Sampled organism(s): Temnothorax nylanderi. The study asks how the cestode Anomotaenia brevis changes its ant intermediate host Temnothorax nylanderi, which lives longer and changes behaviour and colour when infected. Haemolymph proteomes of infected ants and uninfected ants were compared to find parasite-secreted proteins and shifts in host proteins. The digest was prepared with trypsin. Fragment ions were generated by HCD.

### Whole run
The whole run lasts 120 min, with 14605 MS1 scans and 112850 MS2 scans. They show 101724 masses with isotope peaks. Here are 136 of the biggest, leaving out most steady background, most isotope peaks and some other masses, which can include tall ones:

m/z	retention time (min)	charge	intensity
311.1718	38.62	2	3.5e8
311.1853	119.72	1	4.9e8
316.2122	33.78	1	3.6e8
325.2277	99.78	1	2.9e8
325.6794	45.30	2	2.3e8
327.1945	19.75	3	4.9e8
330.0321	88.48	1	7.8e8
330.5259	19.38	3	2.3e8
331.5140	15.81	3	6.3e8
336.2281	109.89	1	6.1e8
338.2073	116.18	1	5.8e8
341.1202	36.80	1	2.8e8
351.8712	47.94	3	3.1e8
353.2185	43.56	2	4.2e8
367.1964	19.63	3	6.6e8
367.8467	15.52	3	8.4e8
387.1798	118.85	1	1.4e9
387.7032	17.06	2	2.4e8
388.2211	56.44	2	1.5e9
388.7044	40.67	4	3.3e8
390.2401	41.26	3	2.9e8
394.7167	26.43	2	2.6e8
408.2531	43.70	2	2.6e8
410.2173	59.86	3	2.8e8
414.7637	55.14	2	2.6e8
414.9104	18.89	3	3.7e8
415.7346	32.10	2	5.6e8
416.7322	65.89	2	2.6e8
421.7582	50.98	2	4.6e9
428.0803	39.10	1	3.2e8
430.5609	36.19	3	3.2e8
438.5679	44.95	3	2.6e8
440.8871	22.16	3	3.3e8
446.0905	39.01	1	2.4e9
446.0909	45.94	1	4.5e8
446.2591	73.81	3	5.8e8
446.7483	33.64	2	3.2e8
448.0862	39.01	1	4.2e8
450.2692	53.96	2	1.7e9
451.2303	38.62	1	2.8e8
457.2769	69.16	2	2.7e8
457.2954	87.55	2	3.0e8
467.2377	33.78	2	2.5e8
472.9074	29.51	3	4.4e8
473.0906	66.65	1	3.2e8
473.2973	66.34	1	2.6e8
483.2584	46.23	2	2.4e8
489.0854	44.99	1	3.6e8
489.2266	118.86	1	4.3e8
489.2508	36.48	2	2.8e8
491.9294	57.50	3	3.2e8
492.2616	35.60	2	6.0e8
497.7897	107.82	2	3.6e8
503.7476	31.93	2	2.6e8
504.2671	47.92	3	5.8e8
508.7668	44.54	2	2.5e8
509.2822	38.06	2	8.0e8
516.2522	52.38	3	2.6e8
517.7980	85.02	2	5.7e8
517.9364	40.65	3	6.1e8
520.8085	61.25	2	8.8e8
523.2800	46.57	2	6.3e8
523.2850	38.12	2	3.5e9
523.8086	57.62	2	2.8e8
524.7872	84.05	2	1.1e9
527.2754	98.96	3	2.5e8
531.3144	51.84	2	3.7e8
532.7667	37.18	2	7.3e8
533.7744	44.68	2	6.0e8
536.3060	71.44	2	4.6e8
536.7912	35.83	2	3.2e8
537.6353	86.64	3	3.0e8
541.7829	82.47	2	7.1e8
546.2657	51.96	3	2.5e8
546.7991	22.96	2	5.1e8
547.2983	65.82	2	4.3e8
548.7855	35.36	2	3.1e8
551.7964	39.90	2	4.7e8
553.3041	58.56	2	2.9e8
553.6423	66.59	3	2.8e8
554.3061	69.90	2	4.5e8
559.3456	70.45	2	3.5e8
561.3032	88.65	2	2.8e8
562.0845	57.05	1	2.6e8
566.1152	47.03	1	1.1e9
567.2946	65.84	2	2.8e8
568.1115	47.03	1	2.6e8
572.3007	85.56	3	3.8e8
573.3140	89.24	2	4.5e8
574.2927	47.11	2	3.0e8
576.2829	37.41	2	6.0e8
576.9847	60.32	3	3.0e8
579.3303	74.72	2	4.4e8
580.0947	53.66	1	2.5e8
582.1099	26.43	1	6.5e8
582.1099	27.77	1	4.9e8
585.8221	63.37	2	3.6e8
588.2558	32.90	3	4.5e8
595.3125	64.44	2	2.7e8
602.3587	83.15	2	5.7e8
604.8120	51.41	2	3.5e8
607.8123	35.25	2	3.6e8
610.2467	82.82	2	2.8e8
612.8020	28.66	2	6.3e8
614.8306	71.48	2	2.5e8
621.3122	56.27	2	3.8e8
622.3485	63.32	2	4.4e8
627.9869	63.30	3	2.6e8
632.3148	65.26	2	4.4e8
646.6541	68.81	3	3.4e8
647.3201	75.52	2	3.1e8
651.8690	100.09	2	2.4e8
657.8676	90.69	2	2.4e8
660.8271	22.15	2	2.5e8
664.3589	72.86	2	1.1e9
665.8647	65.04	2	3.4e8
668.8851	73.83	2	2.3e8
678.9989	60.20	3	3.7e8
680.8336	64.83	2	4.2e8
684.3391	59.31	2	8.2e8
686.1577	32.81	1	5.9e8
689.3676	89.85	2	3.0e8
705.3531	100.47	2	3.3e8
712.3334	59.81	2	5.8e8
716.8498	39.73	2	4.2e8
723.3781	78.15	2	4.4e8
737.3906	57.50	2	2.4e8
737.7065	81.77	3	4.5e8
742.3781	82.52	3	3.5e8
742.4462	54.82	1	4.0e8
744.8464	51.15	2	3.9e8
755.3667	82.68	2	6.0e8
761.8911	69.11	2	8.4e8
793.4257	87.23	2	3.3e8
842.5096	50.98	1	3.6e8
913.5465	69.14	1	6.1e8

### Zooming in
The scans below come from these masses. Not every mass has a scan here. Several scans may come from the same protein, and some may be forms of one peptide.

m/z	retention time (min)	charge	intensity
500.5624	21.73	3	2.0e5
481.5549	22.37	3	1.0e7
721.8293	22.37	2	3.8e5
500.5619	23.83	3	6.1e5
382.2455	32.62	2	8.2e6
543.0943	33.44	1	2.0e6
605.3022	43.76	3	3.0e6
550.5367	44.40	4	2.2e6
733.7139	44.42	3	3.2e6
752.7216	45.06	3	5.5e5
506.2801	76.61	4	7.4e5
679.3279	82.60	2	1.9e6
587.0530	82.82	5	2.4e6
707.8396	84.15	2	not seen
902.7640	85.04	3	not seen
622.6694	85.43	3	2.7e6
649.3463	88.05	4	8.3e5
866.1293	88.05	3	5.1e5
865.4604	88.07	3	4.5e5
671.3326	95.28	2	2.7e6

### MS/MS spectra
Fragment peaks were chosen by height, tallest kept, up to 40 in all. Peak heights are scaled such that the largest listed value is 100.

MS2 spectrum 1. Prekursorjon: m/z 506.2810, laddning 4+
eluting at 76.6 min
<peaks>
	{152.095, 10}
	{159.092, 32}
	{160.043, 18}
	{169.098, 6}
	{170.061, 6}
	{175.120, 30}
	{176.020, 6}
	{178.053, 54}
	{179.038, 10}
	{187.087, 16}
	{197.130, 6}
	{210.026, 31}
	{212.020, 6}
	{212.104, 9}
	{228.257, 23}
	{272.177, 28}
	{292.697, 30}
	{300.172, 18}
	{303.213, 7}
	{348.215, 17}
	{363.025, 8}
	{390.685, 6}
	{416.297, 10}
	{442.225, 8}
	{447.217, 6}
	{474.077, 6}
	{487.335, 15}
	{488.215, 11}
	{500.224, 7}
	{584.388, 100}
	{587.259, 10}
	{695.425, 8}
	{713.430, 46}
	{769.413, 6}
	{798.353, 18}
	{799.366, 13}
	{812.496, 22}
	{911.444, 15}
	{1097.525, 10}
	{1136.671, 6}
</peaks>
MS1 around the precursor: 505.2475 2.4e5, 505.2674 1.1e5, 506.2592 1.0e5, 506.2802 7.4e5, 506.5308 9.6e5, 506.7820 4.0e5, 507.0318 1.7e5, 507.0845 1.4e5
Plausible peptides:
1) LWNTFHSPNLVEPAIKR (0.99)
Identified fragments:
159.092,immonium W
169.098,internal PA
175.120,y1
212.104,internal PN
272.177,a2
292.697,y5²⁺
300.172,b2
303.213,y2
348.215,y6-H2O²⁺
416.297,y3
487.335,y4
500.224,internal NTFH
584.388,y5
695.425,y6-H2O
713.430,y6
812.496,y7
1097.525,b9
1136.671,y10

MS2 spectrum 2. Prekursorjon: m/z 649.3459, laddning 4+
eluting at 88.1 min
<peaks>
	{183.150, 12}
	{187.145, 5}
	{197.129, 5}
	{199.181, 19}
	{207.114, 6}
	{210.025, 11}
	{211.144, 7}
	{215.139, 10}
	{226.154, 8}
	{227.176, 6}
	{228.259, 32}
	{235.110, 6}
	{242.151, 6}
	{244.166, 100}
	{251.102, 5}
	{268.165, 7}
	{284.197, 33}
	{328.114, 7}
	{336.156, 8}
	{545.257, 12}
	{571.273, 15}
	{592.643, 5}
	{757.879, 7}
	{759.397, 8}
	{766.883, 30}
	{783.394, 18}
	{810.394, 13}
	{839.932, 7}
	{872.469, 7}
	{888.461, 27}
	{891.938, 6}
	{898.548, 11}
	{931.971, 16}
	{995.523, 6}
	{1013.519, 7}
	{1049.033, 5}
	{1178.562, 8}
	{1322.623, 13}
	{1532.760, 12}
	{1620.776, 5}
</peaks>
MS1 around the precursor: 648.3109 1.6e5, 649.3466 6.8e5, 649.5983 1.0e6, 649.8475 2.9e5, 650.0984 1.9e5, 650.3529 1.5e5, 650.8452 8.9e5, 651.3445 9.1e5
Plausible peptides:
1) GILITAYSPLGSPDRPWAKPDDPK (0.90)
Identified fragments:
183.150,internal PL-CO
187.145,internal IT-CO
197.129,internal IT-H2O
199.181,internal IL-CO
207.114,internal AY-CO
211.144,internal PL
215.139,internal IT
226.154,y2-H2O
227.176,internal IL
235.110,internal AY
244.166,y2
251.102,internal YS
268.165,internal PLG
284.197,b3
328.114,internal PDD
336.156,internal TAY
571.273,y5
592.643,y16³⁺
783.394,y14²⁺
839.932,y15²⁺
888.461,y16²⁺
931.971,y17²⁺
1013.519,y18²⁺
1049.033,y19²⁺

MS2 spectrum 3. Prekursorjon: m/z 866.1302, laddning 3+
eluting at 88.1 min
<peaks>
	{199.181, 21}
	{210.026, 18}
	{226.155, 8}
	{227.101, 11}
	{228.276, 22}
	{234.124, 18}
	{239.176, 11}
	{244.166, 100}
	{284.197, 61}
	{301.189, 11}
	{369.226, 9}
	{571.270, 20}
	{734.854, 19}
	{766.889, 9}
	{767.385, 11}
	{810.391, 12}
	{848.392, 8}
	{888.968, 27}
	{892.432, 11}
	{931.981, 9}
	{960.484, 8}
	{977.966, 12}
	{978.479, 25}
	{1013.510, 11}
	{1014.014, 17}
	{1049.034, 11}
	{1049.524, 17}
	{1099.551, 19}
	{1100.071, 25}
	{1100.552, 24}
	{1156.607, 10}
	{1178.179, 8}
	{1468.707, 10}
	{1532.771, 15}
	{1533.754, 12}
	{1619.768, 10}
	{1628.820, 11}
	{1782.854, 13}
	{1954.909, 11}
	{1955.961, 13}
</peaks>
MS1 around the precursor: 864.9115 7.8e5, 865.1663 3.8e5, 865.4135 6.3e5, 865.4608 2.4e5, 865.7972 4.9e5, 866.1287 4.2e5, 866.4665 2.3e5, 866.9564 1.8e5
Plausible peptides:
1) GILITAYSPLGSPDRPWAKPDDPK via the M+2 peak (0.90)
Identified fragments:
226.155,y2-H2O
244.166,y2
284.197,b3
571.270,y5
931.981,y17²⁺
1013.510,y18²⁺
1014.014,y18²⁺+i
1049.034,y19²⁺
1099.551,y20²⁺

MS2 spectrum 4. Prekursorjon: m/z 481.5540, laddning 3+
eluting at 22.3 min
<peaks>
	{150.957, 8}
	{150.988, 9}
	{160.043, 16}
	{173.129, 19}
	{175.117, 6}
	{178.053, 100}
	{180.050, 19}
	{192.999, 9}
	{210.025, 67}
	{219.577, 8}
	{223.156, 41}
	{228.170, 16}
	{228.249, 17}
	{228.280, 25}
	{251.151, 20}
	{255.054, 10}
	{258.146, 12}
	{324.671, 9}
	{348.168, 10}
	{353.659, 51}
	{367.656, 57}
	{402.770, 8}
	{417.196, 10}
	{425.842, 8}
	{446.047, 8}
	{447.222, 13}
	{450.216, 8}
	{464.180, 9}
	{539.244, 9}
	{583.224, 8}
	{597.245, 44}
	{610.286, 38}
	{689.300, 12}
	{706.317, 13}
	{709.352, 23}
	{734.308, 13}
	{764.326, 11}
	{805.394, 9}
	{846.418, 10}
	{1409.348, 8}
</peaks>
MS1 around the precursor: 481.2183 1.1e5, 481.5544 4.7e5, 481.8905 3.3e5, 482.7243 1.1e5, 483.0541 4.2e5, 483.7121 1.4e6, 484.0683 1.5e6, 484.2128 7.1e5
Plausible peptides:
1) HIDC[Carbamidomethyl]AHVYGNEK (0.99)
Identified fragments:
223.156,a2
251.151,b2
258.146,y2-H2O
348.168,b3-H2O
367.656,b6²⁺
417.196,b7²⁺
447.222,y4
450.216,y8-H2O²⁺
464.180,internal YGNE
539.244,y9²⁺
597.245,b5
610.286,y5
709.352,y6
734.308,b6
846.418,y7

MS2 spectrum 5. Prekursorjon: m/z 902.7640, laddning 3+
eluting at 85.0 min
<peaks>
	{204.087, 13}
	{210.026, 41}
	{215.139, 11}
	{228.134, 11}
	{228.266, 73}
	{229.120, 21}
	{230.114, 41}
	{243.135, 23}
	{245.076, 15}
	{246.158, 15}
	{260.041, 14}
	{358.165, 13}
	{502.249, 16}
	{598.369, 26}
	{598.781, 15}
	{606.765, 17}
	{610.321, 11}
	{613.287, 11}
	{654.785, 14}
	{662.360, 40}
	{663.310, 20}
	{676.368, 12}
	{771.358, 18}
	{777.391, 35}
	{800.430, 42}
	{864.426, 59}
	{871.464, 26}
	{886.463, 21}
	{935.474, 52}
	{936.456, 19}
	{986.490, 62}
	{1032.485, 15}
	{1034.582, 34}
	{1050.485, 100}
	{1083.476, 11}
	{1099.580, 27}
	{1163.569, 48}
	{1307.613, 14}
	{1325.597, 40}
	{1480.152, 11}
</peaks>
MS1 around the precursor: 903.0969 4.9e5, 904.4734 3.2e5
Plausible peptides: not identified

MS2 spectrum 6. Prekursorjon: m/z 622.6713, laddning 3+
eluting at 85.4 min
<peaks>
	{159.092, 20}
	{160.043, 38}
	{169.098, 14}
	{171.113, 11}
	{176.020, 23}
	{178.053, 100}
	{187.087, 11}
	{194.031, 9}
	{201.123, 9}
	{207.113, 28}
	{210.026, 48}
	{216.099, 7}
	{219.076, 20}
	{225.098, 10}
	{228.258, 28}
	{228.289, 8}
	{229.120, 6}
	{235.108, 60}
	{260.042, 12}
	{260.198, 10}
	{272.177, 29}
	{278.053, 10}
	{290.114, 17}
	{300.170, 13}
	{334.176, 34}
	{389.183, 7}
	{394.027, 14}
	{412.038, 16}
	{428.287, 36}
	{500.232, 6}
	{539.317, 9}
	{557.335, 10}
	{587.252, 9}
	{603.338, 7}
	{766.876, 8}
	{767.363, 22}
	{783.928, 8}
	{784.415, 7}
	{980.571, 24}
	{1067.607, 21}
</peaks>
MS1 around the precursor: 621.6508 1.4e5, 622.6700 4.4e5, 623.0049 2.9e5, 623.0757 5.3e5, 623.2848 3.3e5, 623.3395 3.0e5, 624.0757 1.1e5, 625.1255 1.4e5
Against scan 1, this peptide measures about 156.10 Da lighter. Recurring here: that scan's b2. Moved by the same mass: that scan's y3 to 260.198 (y2 here), y5 to 428.287 (y4 here), y6 to 557.335 (y5 here), y10 to 980.571 (y9 here).
Plausible peptides:
1) LWNTFHSPNLVEPAIK (0.90)
Identified fragments:
159.092,immonium W
260.198,y2
272.177,a2
300.170,b2
428.287,y4
539.317,y5-H2O
557.335,y5
783.928,y14²⁺
980.571,y9
1067.607,y10

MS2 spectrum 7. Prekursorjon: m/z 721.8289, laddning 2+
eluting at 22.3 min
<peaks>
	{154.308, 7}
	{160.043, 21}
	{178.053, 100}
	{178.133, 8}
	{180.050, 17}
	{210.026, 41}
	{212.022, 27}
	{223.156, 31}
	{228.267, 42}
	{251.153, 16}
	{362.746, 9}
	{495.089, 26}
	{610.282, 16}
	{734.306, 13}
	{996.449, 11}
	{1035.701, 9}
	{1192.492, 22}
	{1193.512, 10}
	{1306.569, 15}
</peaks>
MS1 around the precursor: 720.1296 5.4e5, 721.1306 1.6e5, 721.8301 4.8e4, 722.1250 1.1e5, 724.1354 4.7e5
Same neutral mass as scan 4, at another charge and at about the same time. The peaks in common include that scan's b2, b6 and y5.
Plausible peptides:
1) HIDC[Carbamidomethyl]AHVYGNEK (0.90)
Identified fragments:
223.156,a2
251.153,b2
610.282,y5
734.306,b6
996.449,b8
1192.492,y10

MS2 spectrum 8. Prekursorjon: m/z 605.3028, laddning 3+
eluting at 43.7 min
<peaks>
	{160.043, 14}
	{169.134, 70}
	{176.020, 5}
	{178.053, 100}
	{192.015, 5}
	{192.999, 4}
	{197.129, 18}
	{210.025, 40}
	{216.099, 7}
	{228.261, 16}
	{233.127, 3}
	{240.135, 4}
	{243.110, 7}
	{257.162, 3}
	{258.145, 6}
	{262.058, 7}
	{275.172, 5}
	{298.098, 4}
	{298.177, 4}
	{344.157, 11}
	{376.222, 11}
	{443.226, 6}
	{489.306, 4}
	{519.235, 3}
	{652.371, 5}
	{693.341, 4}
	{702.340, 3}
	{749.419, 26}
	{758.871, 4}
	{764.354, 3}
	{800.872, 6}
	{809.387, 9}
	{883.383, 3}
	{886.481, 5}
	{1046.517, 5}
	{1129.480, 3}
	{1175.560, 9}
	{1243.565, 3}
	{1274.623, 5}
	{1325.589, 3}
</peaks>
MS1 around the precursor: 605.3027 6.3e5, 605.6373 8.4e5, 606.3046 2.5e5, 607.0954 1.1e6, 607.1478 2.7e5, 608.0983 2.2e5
Plausible peptides:
1) PVTNQVEC[Carbamidomethyl]HPYLTQK (0.99)
Identified fragments:
169.134,a2
197.129,b2
216.099,internal TN
243.110,internal NQ
257.162,y2-H2O
258.145,y2-NH3
275.172,y2
298.098,internal C[Carbamidomethyl]H
298.177,b3
344.157,internal TNQ
376.222,y3
443.226,internal VTNQ
489.306,y4
652.371,y5
693.341,y11-NH3²⁺
749.419,y6
758.871,y12²⁺
800.872,y13-NH3²⁺
809.387,y13²⁺
886.481,y7
1046.517,y8
1175.560,y9
1274.623,y10
1325.589,b11

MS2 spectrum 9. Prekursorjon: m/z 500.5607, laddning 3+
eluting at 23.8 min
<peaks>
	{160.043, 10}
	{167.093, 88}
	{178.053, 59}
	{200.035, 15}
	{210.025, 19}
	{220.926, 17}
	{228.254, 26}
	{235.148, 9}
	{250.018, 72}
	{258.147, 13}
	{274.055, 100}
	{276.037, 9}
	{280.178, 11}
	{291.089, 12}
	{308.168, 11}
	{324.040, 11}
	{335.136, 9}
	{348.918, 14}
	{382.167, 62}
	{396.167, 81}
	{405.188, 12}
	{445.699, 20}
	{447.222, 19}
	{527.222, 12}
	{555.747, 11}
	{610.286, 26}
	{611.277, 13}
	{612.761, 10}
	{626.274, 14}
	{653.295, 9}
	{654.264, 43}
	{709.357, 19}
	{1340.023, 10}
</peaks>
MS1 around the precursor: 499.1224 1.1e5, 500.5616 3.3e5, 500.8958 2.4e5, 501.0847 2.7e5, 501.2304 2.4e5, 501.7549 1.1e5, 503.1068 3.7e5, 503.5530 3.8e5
Compared with scan 4, this peptide measures about 57.02 Da heavier. The peaks in common include that scan's y4, y5 and y6. Moved by the same mass, divided by the ion's charge: scan 4's b2 to 308.168, b5 to 654.264, b6²⁺ to 396.167, b7²⁺ to 445.699.
Plausible peptides:
1) H[Carbamidomethyl]IDC[Carbamidomethyl]AHVYGNEK (0.60)
2) [Carbamidomethyl]-HIDC[Carbamidomethyl]AHVYGNEK (0.30)
The doubt is over which residue is modified.
Identified fragments under the best match:
167.093,a1
258.147,y2-H2O
280.178,a2
308.168,b2
335.136,internal YGN
396.167,b6²⁺
405.188,b3-H2O
445.699,b7²⁺
447.222,y4
527.222,b8²⁺
555.747,b9²⁺
610.286,y5
612.761,b10²⁺
626.274,a5
653.295,y11²⁺
654.264,b5
709.357,y6

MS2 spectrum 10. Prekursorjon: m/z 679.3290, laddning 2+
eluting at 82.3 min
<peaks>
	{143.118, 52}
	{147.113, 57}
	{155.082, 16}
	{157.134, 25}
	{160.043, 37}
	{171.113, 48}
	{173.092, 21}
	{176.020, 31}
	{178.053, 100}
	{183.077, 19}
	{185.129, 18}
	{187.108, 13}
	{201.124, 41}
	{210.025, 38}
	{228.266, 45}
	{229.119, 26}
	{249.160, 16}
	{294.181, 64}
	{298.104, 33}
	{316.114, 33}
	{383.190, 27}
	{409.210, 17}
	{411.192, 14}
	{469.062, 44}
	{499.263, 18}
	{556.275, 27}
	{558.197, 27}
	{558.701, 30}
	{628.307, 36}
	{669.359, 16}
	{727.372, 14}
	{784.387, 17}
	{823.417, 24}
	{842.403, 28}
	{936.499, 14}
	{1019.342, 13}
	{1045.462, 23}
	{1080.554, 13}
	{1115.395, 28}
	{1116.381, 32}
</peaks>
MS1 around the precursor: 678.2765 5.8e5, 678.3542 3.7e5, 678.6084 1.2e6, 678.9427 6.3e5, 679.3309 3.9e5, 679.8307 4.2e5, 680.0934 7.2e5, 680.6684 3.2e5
Plausible peptides:
1) IAQNM[Oxidation]DIFDFK (0.99)
Identified fragments:
147.113,y1
157.134,a2
185.129,b2
294.181,y2
409.210,y3
556.275,y4
669.359,y5
784.387,y6
1045.462,y8

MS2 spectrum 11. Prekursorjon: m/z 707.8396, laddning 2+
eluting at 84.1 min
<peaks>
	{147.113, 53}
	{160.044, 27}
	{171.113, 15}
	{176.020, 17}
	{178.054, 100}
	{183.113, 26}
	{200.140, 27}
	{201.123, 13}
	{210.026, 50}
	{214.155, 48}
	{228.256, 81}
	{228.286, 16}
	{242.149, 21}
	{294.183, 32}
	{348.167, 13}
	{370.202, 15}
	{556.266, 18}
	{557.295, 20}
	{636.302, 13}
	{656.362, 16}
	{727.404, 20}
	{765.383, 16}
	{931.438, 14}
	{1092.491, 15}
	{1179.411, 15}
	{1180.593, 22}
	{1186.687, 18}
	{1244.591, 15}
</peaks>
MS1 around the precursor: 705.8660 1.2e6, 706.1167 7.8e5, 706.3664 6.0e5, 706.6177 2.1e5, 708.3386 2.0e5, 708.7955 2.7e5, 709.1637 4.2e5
Relative to scan 10, this peptide measures about 57.02 Da heavier. Recurring here: scan 10's y1, y2 and y4. Shifted by that mass: that scan's b2 to 242.149.
Plausible peptides:
1) [Carbamidomethyl]-IAQNM[Oxidation]DIFDFK (0.90)
Identified fragments:
147.113,y1
171.113,b1
214.155,a2
242.149,b2
294.183,y2
370.202,b3
556.266,y4
931.438,y7

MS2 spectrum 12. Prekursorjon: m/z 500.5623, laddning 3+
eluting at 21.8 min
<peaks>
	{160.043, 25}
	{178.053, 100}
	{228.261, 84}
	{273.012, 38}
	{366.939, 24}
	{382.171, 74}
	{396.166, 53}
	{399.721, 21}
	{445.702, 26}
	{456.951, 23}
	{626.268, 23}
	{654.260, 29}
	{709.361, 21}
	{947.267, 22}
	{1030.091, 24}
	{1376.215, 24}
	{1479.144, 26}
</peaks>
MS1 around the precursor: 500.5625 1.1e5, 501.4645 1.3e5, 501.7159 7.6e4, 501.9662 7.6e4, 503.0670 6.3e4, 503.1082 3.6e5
Plausible peptides:
1) H[Carbamidomethyl]IDC[Carbamidomethyl]AHVYGNEK (0.15)
2) [Carbamidomethyl]-HIDC[Carbamidomethyl]AHVYGNEK (0.15)
The doubt is over which residue is modified.
Identified fragments under the best match:
396.166,b6²⁺
445.702,b7²⁺
626.268,a5
654.260,b5
709.361,y6

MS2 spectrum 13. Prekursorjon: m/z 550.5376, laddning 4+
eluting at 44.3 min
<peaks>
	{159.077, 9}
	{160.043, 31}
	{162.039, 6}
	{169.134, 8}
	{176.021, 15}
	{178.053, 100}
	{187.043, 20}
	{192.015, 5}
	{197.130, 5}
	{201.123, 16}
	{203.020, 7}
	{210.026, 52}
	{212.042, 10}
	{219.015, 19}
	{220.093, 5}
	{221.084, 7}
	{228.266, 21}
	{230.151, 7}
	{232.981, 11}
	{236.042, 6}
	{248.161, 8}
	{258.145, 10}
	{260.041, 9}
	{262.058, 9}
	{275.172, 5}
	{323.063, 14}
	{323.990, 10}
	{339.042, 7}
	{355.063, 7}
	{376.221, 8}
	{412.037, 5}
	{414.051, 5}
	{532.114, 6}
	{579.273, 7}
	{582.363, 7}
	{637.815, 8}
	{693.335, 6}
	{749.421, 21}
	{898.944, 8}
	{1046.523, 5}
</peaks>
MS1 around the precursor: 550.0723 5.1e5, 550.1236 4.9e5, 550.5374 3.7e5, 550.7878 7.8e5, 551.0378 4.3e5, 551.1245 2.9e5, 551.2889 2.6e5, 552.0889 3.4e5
Compared with scan 8, this peptide measures about 385.23 Da heavier. The peaks in common include scan 8's y2, y3 and y6. Moved by the same mass: scan 8's b2 to 582.363 (b6 here).
Plausible peptides:
1) ASVKPVTNQVEC[Carbamidomethyl]HPYLTQK (0.90)
Identified fragments:
159.077,b2
230.151,a3
258.145,b3
275.172,y2
376.221,y3
579.273,y9-H2O²⁺
582.363,b6
637.815,y10²⁺
693.335,y11-NH3²⁺
749.421,y6
898.944,y15-NH3²⁺

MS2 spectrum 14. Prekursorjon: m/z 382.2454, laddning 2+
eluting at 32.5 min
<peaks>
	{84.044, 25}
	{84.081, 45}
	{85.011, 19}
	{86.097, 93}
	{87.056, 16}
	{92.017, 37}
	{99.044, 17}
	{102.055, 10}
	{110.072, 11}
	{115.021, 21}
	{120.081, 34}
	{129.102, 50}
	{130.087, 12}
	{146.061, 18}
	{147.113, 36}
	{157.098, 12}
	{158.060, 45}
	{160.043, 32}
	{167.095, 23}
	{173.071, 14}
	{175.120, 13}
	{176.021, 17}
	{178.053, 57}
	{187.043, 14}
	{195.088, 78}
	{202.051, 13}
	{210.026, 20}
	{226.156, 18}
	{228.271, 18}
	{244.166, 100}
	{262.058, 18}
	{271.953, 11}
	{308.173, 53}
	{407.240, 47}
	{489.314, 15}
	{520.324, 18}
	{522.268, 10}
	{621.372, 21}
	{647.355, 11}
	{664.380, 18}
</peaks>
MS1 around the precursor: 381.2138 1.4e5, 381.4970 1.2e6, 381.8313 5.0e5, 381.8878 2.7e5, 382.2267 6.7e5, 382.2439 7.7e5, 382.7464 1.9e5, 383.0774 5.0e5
Plausible peptides:
1) GHIVIPK (0.98)
Identified fragments:
84.081,immonium K-NH3
86.097,immonium L/I
110.072,immonium H
129.102,y1-H2O
130.087,y1-NH3
147.113,y1
167.095,a2
195.088,b2
226.156,y2-H2O
244.166,y2
308.173,b3
407.240,b4
520.324,b5

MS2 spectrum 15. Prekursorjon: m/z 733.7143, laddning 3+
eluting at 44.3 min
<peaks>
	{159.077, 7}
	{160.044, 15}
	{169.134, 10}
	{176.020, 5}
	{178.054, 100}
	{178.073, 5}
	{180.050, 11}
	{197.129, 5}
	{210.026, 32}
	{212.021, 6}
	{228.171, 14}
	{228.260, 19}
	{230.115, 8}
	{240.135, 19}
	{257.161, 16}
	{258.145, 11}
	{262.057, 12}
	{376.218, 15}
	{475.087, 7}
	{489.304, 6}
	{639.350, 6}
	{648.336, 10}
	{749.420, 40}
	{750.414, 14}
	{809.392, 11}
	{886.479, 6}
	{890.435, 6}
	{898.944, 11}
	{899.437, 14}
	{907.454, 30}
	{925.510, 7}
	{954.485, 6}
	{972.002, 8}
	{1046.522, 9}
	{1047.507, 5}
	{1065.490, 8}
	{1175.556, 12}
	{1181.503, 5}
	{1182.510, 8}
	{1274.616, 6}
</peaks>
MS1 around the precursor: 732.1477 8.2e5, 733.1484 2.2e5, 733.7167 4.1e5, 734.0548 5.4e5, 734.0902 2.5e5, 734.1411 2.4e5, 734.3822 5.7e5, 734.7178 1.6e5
Same neutral mass as scan 13, in a different charge state and at about the same time. Shared peaks include that scan's b2, b3, y3 and y6.
Plausible peptides:
1) ASVKPVTNQVEC[Carbamidomethyl]HPYLTQK (0.99)
Identified fragments:
159.077,b2
240.135,b3-H2O
257.161,y2-H2O
258.145,b3
376.218,y3
489.304,y4
639.350,internal PVTNQV
749.420,y6
809.392,y13²⁺
886.479,y7
898.944,y15-NH3²⁺
907.454,y15²⁺
925.510,b9
1046.522,y8
1175.556,y9
1274.616,y10

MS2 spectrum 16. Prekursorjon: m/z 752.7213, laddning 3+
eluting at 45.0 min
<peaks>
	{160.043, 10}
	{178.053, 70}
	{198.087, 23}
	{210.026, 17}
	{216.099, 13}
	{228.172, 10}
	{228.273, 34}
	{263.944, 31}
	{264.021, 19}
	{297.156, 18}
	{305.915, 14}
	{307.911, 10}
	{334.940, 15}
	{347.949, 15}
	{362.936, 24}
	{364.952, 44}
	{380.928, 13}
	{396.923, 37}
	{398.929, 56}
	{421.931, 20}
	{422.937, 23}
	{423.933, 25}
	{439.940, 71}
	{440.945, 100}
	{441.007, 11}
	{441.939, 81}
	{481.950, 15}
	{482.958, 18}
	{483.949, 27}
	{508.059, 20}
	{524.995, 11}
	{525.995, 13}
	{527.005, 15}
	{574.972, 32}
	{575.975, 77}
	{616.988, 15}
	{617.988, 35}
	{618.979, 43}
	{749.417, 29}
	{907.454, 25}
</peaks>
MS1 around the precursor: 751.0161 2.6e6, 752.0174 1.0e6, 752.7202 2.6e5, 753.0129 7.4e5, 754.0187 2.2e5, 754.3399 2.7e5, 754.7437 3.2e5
Plausible peptides:
1) [Carbamidomethyl]-ASVKPVTNQVEC[Carbamidomethyl]HPYLTQK (0.35)
Identified fragments:
198.087,b2-H2O
216.099,b2
297.156,b3-H2O
749.417,y6
907.454,y15²⁺

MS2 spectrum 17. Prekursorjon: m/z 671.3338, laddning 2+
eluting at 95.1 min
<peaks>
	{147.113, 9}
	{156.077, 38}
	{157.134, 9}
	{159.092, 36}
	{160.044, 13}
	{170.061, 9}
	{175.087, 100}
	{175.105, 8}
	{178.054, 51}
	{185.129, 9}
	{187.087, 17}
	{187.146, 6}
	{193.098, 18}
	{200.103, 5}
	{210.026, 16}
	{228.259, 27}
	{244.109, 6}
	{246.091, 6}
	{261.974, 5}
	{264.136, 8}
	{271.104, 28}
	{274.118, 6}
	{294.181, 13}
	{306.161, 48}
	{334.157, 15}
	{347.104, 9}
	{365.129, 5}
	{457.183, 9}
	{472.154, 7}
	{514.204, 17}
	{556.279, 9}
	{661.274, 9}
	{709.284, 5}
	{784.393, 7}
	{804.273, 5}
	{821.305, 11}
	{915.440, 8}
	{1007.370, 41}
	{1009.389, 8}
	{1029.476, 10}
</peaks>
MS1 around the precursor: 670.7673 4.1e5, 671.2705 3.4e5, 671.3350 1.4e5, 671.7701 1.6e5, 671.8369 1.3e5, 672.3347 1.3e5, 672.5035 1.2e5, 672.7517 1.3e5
Compared with scan 10, the neutral mass is about 15.99 Da lighter. Shared peaks include that scan's b2, y1, y2, y4 and y6. Shifted by that mass: scan 10's y8 to 1029.476.
Plausible peptides:
1) IAQNMDIFDFK (0.90)
Identified fragments:
147.113,y1
157.134,a2
185.129,b2
294.181,y2
556.279,y4
784.393,y6
915.440,y7
1029.476,y8

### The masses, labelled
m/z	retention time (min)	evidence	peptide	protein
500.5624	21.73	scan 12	H[Carbamidomethyl]IDC[Carbamidomethyl]AHVYGNEK (only a guess)	NADP-dependent oxidoreductase domain-containing protein (A0A4S2KPW6), if the peptide is right
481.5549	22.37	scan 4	HIDC[Carbamidomethyl]AHVYGNEK	NADP-dependent oxidoreductase domain-containing protein (A0A4S2KPW6)
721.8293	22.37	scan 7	HIDC[Carbamidomethyl]AHVYGNEK	NADP-dependent oxidoreductase domain-containing protein (A0A4S2KPW6)
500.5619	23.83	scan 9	H[Carbamidomethyl]IDC[Carbamidomethyl]AHVYGNEK (site uncertain)	NADP-dependent oxidoreductase domain-containing protein (A0A4S2KPW6)
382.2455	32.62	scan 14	GHIVIPK	NADP-dependent oxidoreductase domain-containing protein (A0A4S2KPW6)
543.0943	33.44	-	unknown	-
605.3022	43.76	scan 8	PVTNQVEC[Carbamidomethyl]HPYLTQK	NADP-dependent oxidoreductase domain-containing protein (A0A4S2KPW6)
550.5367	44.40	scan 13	ASVKPVTNQVEC[Carbamidomethyl]HPYLTQK	NADP-dependent oxidoreductase domain-containing protein (A0A4S2KPW6)
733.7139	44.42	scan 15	ASVKPVTNQVEC[Carbamidomethyl]HPYLTQK	NADP-dependent oxidoreductase domain-containing protein (A0A4S2KPW6)
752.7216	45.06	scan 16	[Carbamidomethyl]-ASVKPVTNQVEC[Carbamidomethyl]HPYLTQK (only a guess)	NADP-dependent oxidoreductase domain-containing protein (A0A4S2KPW6), if the peptide is right
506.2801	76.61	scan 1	LWNTFHSPNLVEPAIKR	NADP-dependent oxidoreductase domain-containing protein (A0A4S2KPW6)
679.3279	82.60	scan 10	IAQNM[Oxidation]DIFDFK	NADP-dependent oxidoreductase domain-containing protein (A0A4S2KPW6)
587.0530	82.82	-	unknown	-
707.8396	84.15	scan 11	[Carbamidomethyl]-IAQNM[Oxidation]DIFDFK	NADP-dependent oxidoreductase domain-containing protein (A0A4S2KPW6)
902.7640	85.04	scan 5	unknown	-
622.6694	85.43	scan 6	LWNTFHSPNLVEPAIK	NADP-dependent oxidoreductase domain-containing protein (A0A4S2KPW6)
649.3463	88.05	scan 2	GILITAYSPLGSPDRPWAKPDDPK	NADP-dependent oxidoreductase domain-containing protein (A0A4S2KPW6)
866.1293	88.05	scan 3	GILITAYSPLGSPDRPWAKPDDPK via the M+2 peak	NADP-dependent oxidoreductase domain-containing protein (A0A4S2KPW6)
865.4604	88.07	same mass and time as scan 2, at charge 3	GILITAYSPLGSPDRPWAKPDDPK	NADP-dependent oxidoreductase domain-containing protein (A0A4S2KPW6)
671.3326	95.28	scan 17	IAQNMDIFDFK	NADP-dependent oxidoreductase domain-containing protein (A0A4S2KPW6)

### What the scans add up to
- Scans 1, 2, 3, 4, 6, 7, 8, 9, 10, 11, 13, 14, 15 and 17: 8 peptides of NADP-dependent oxidoreductase domain-containing protein (DBV15_00782, A0A4S2KPW6, Temnothorax longispinosus). These scans cover residues 824-835, 861-877, 956-974, 984-1007, 1037-1043 and 1385-1395 of its 1430 residues. Scans 12 and 16 may belong here too.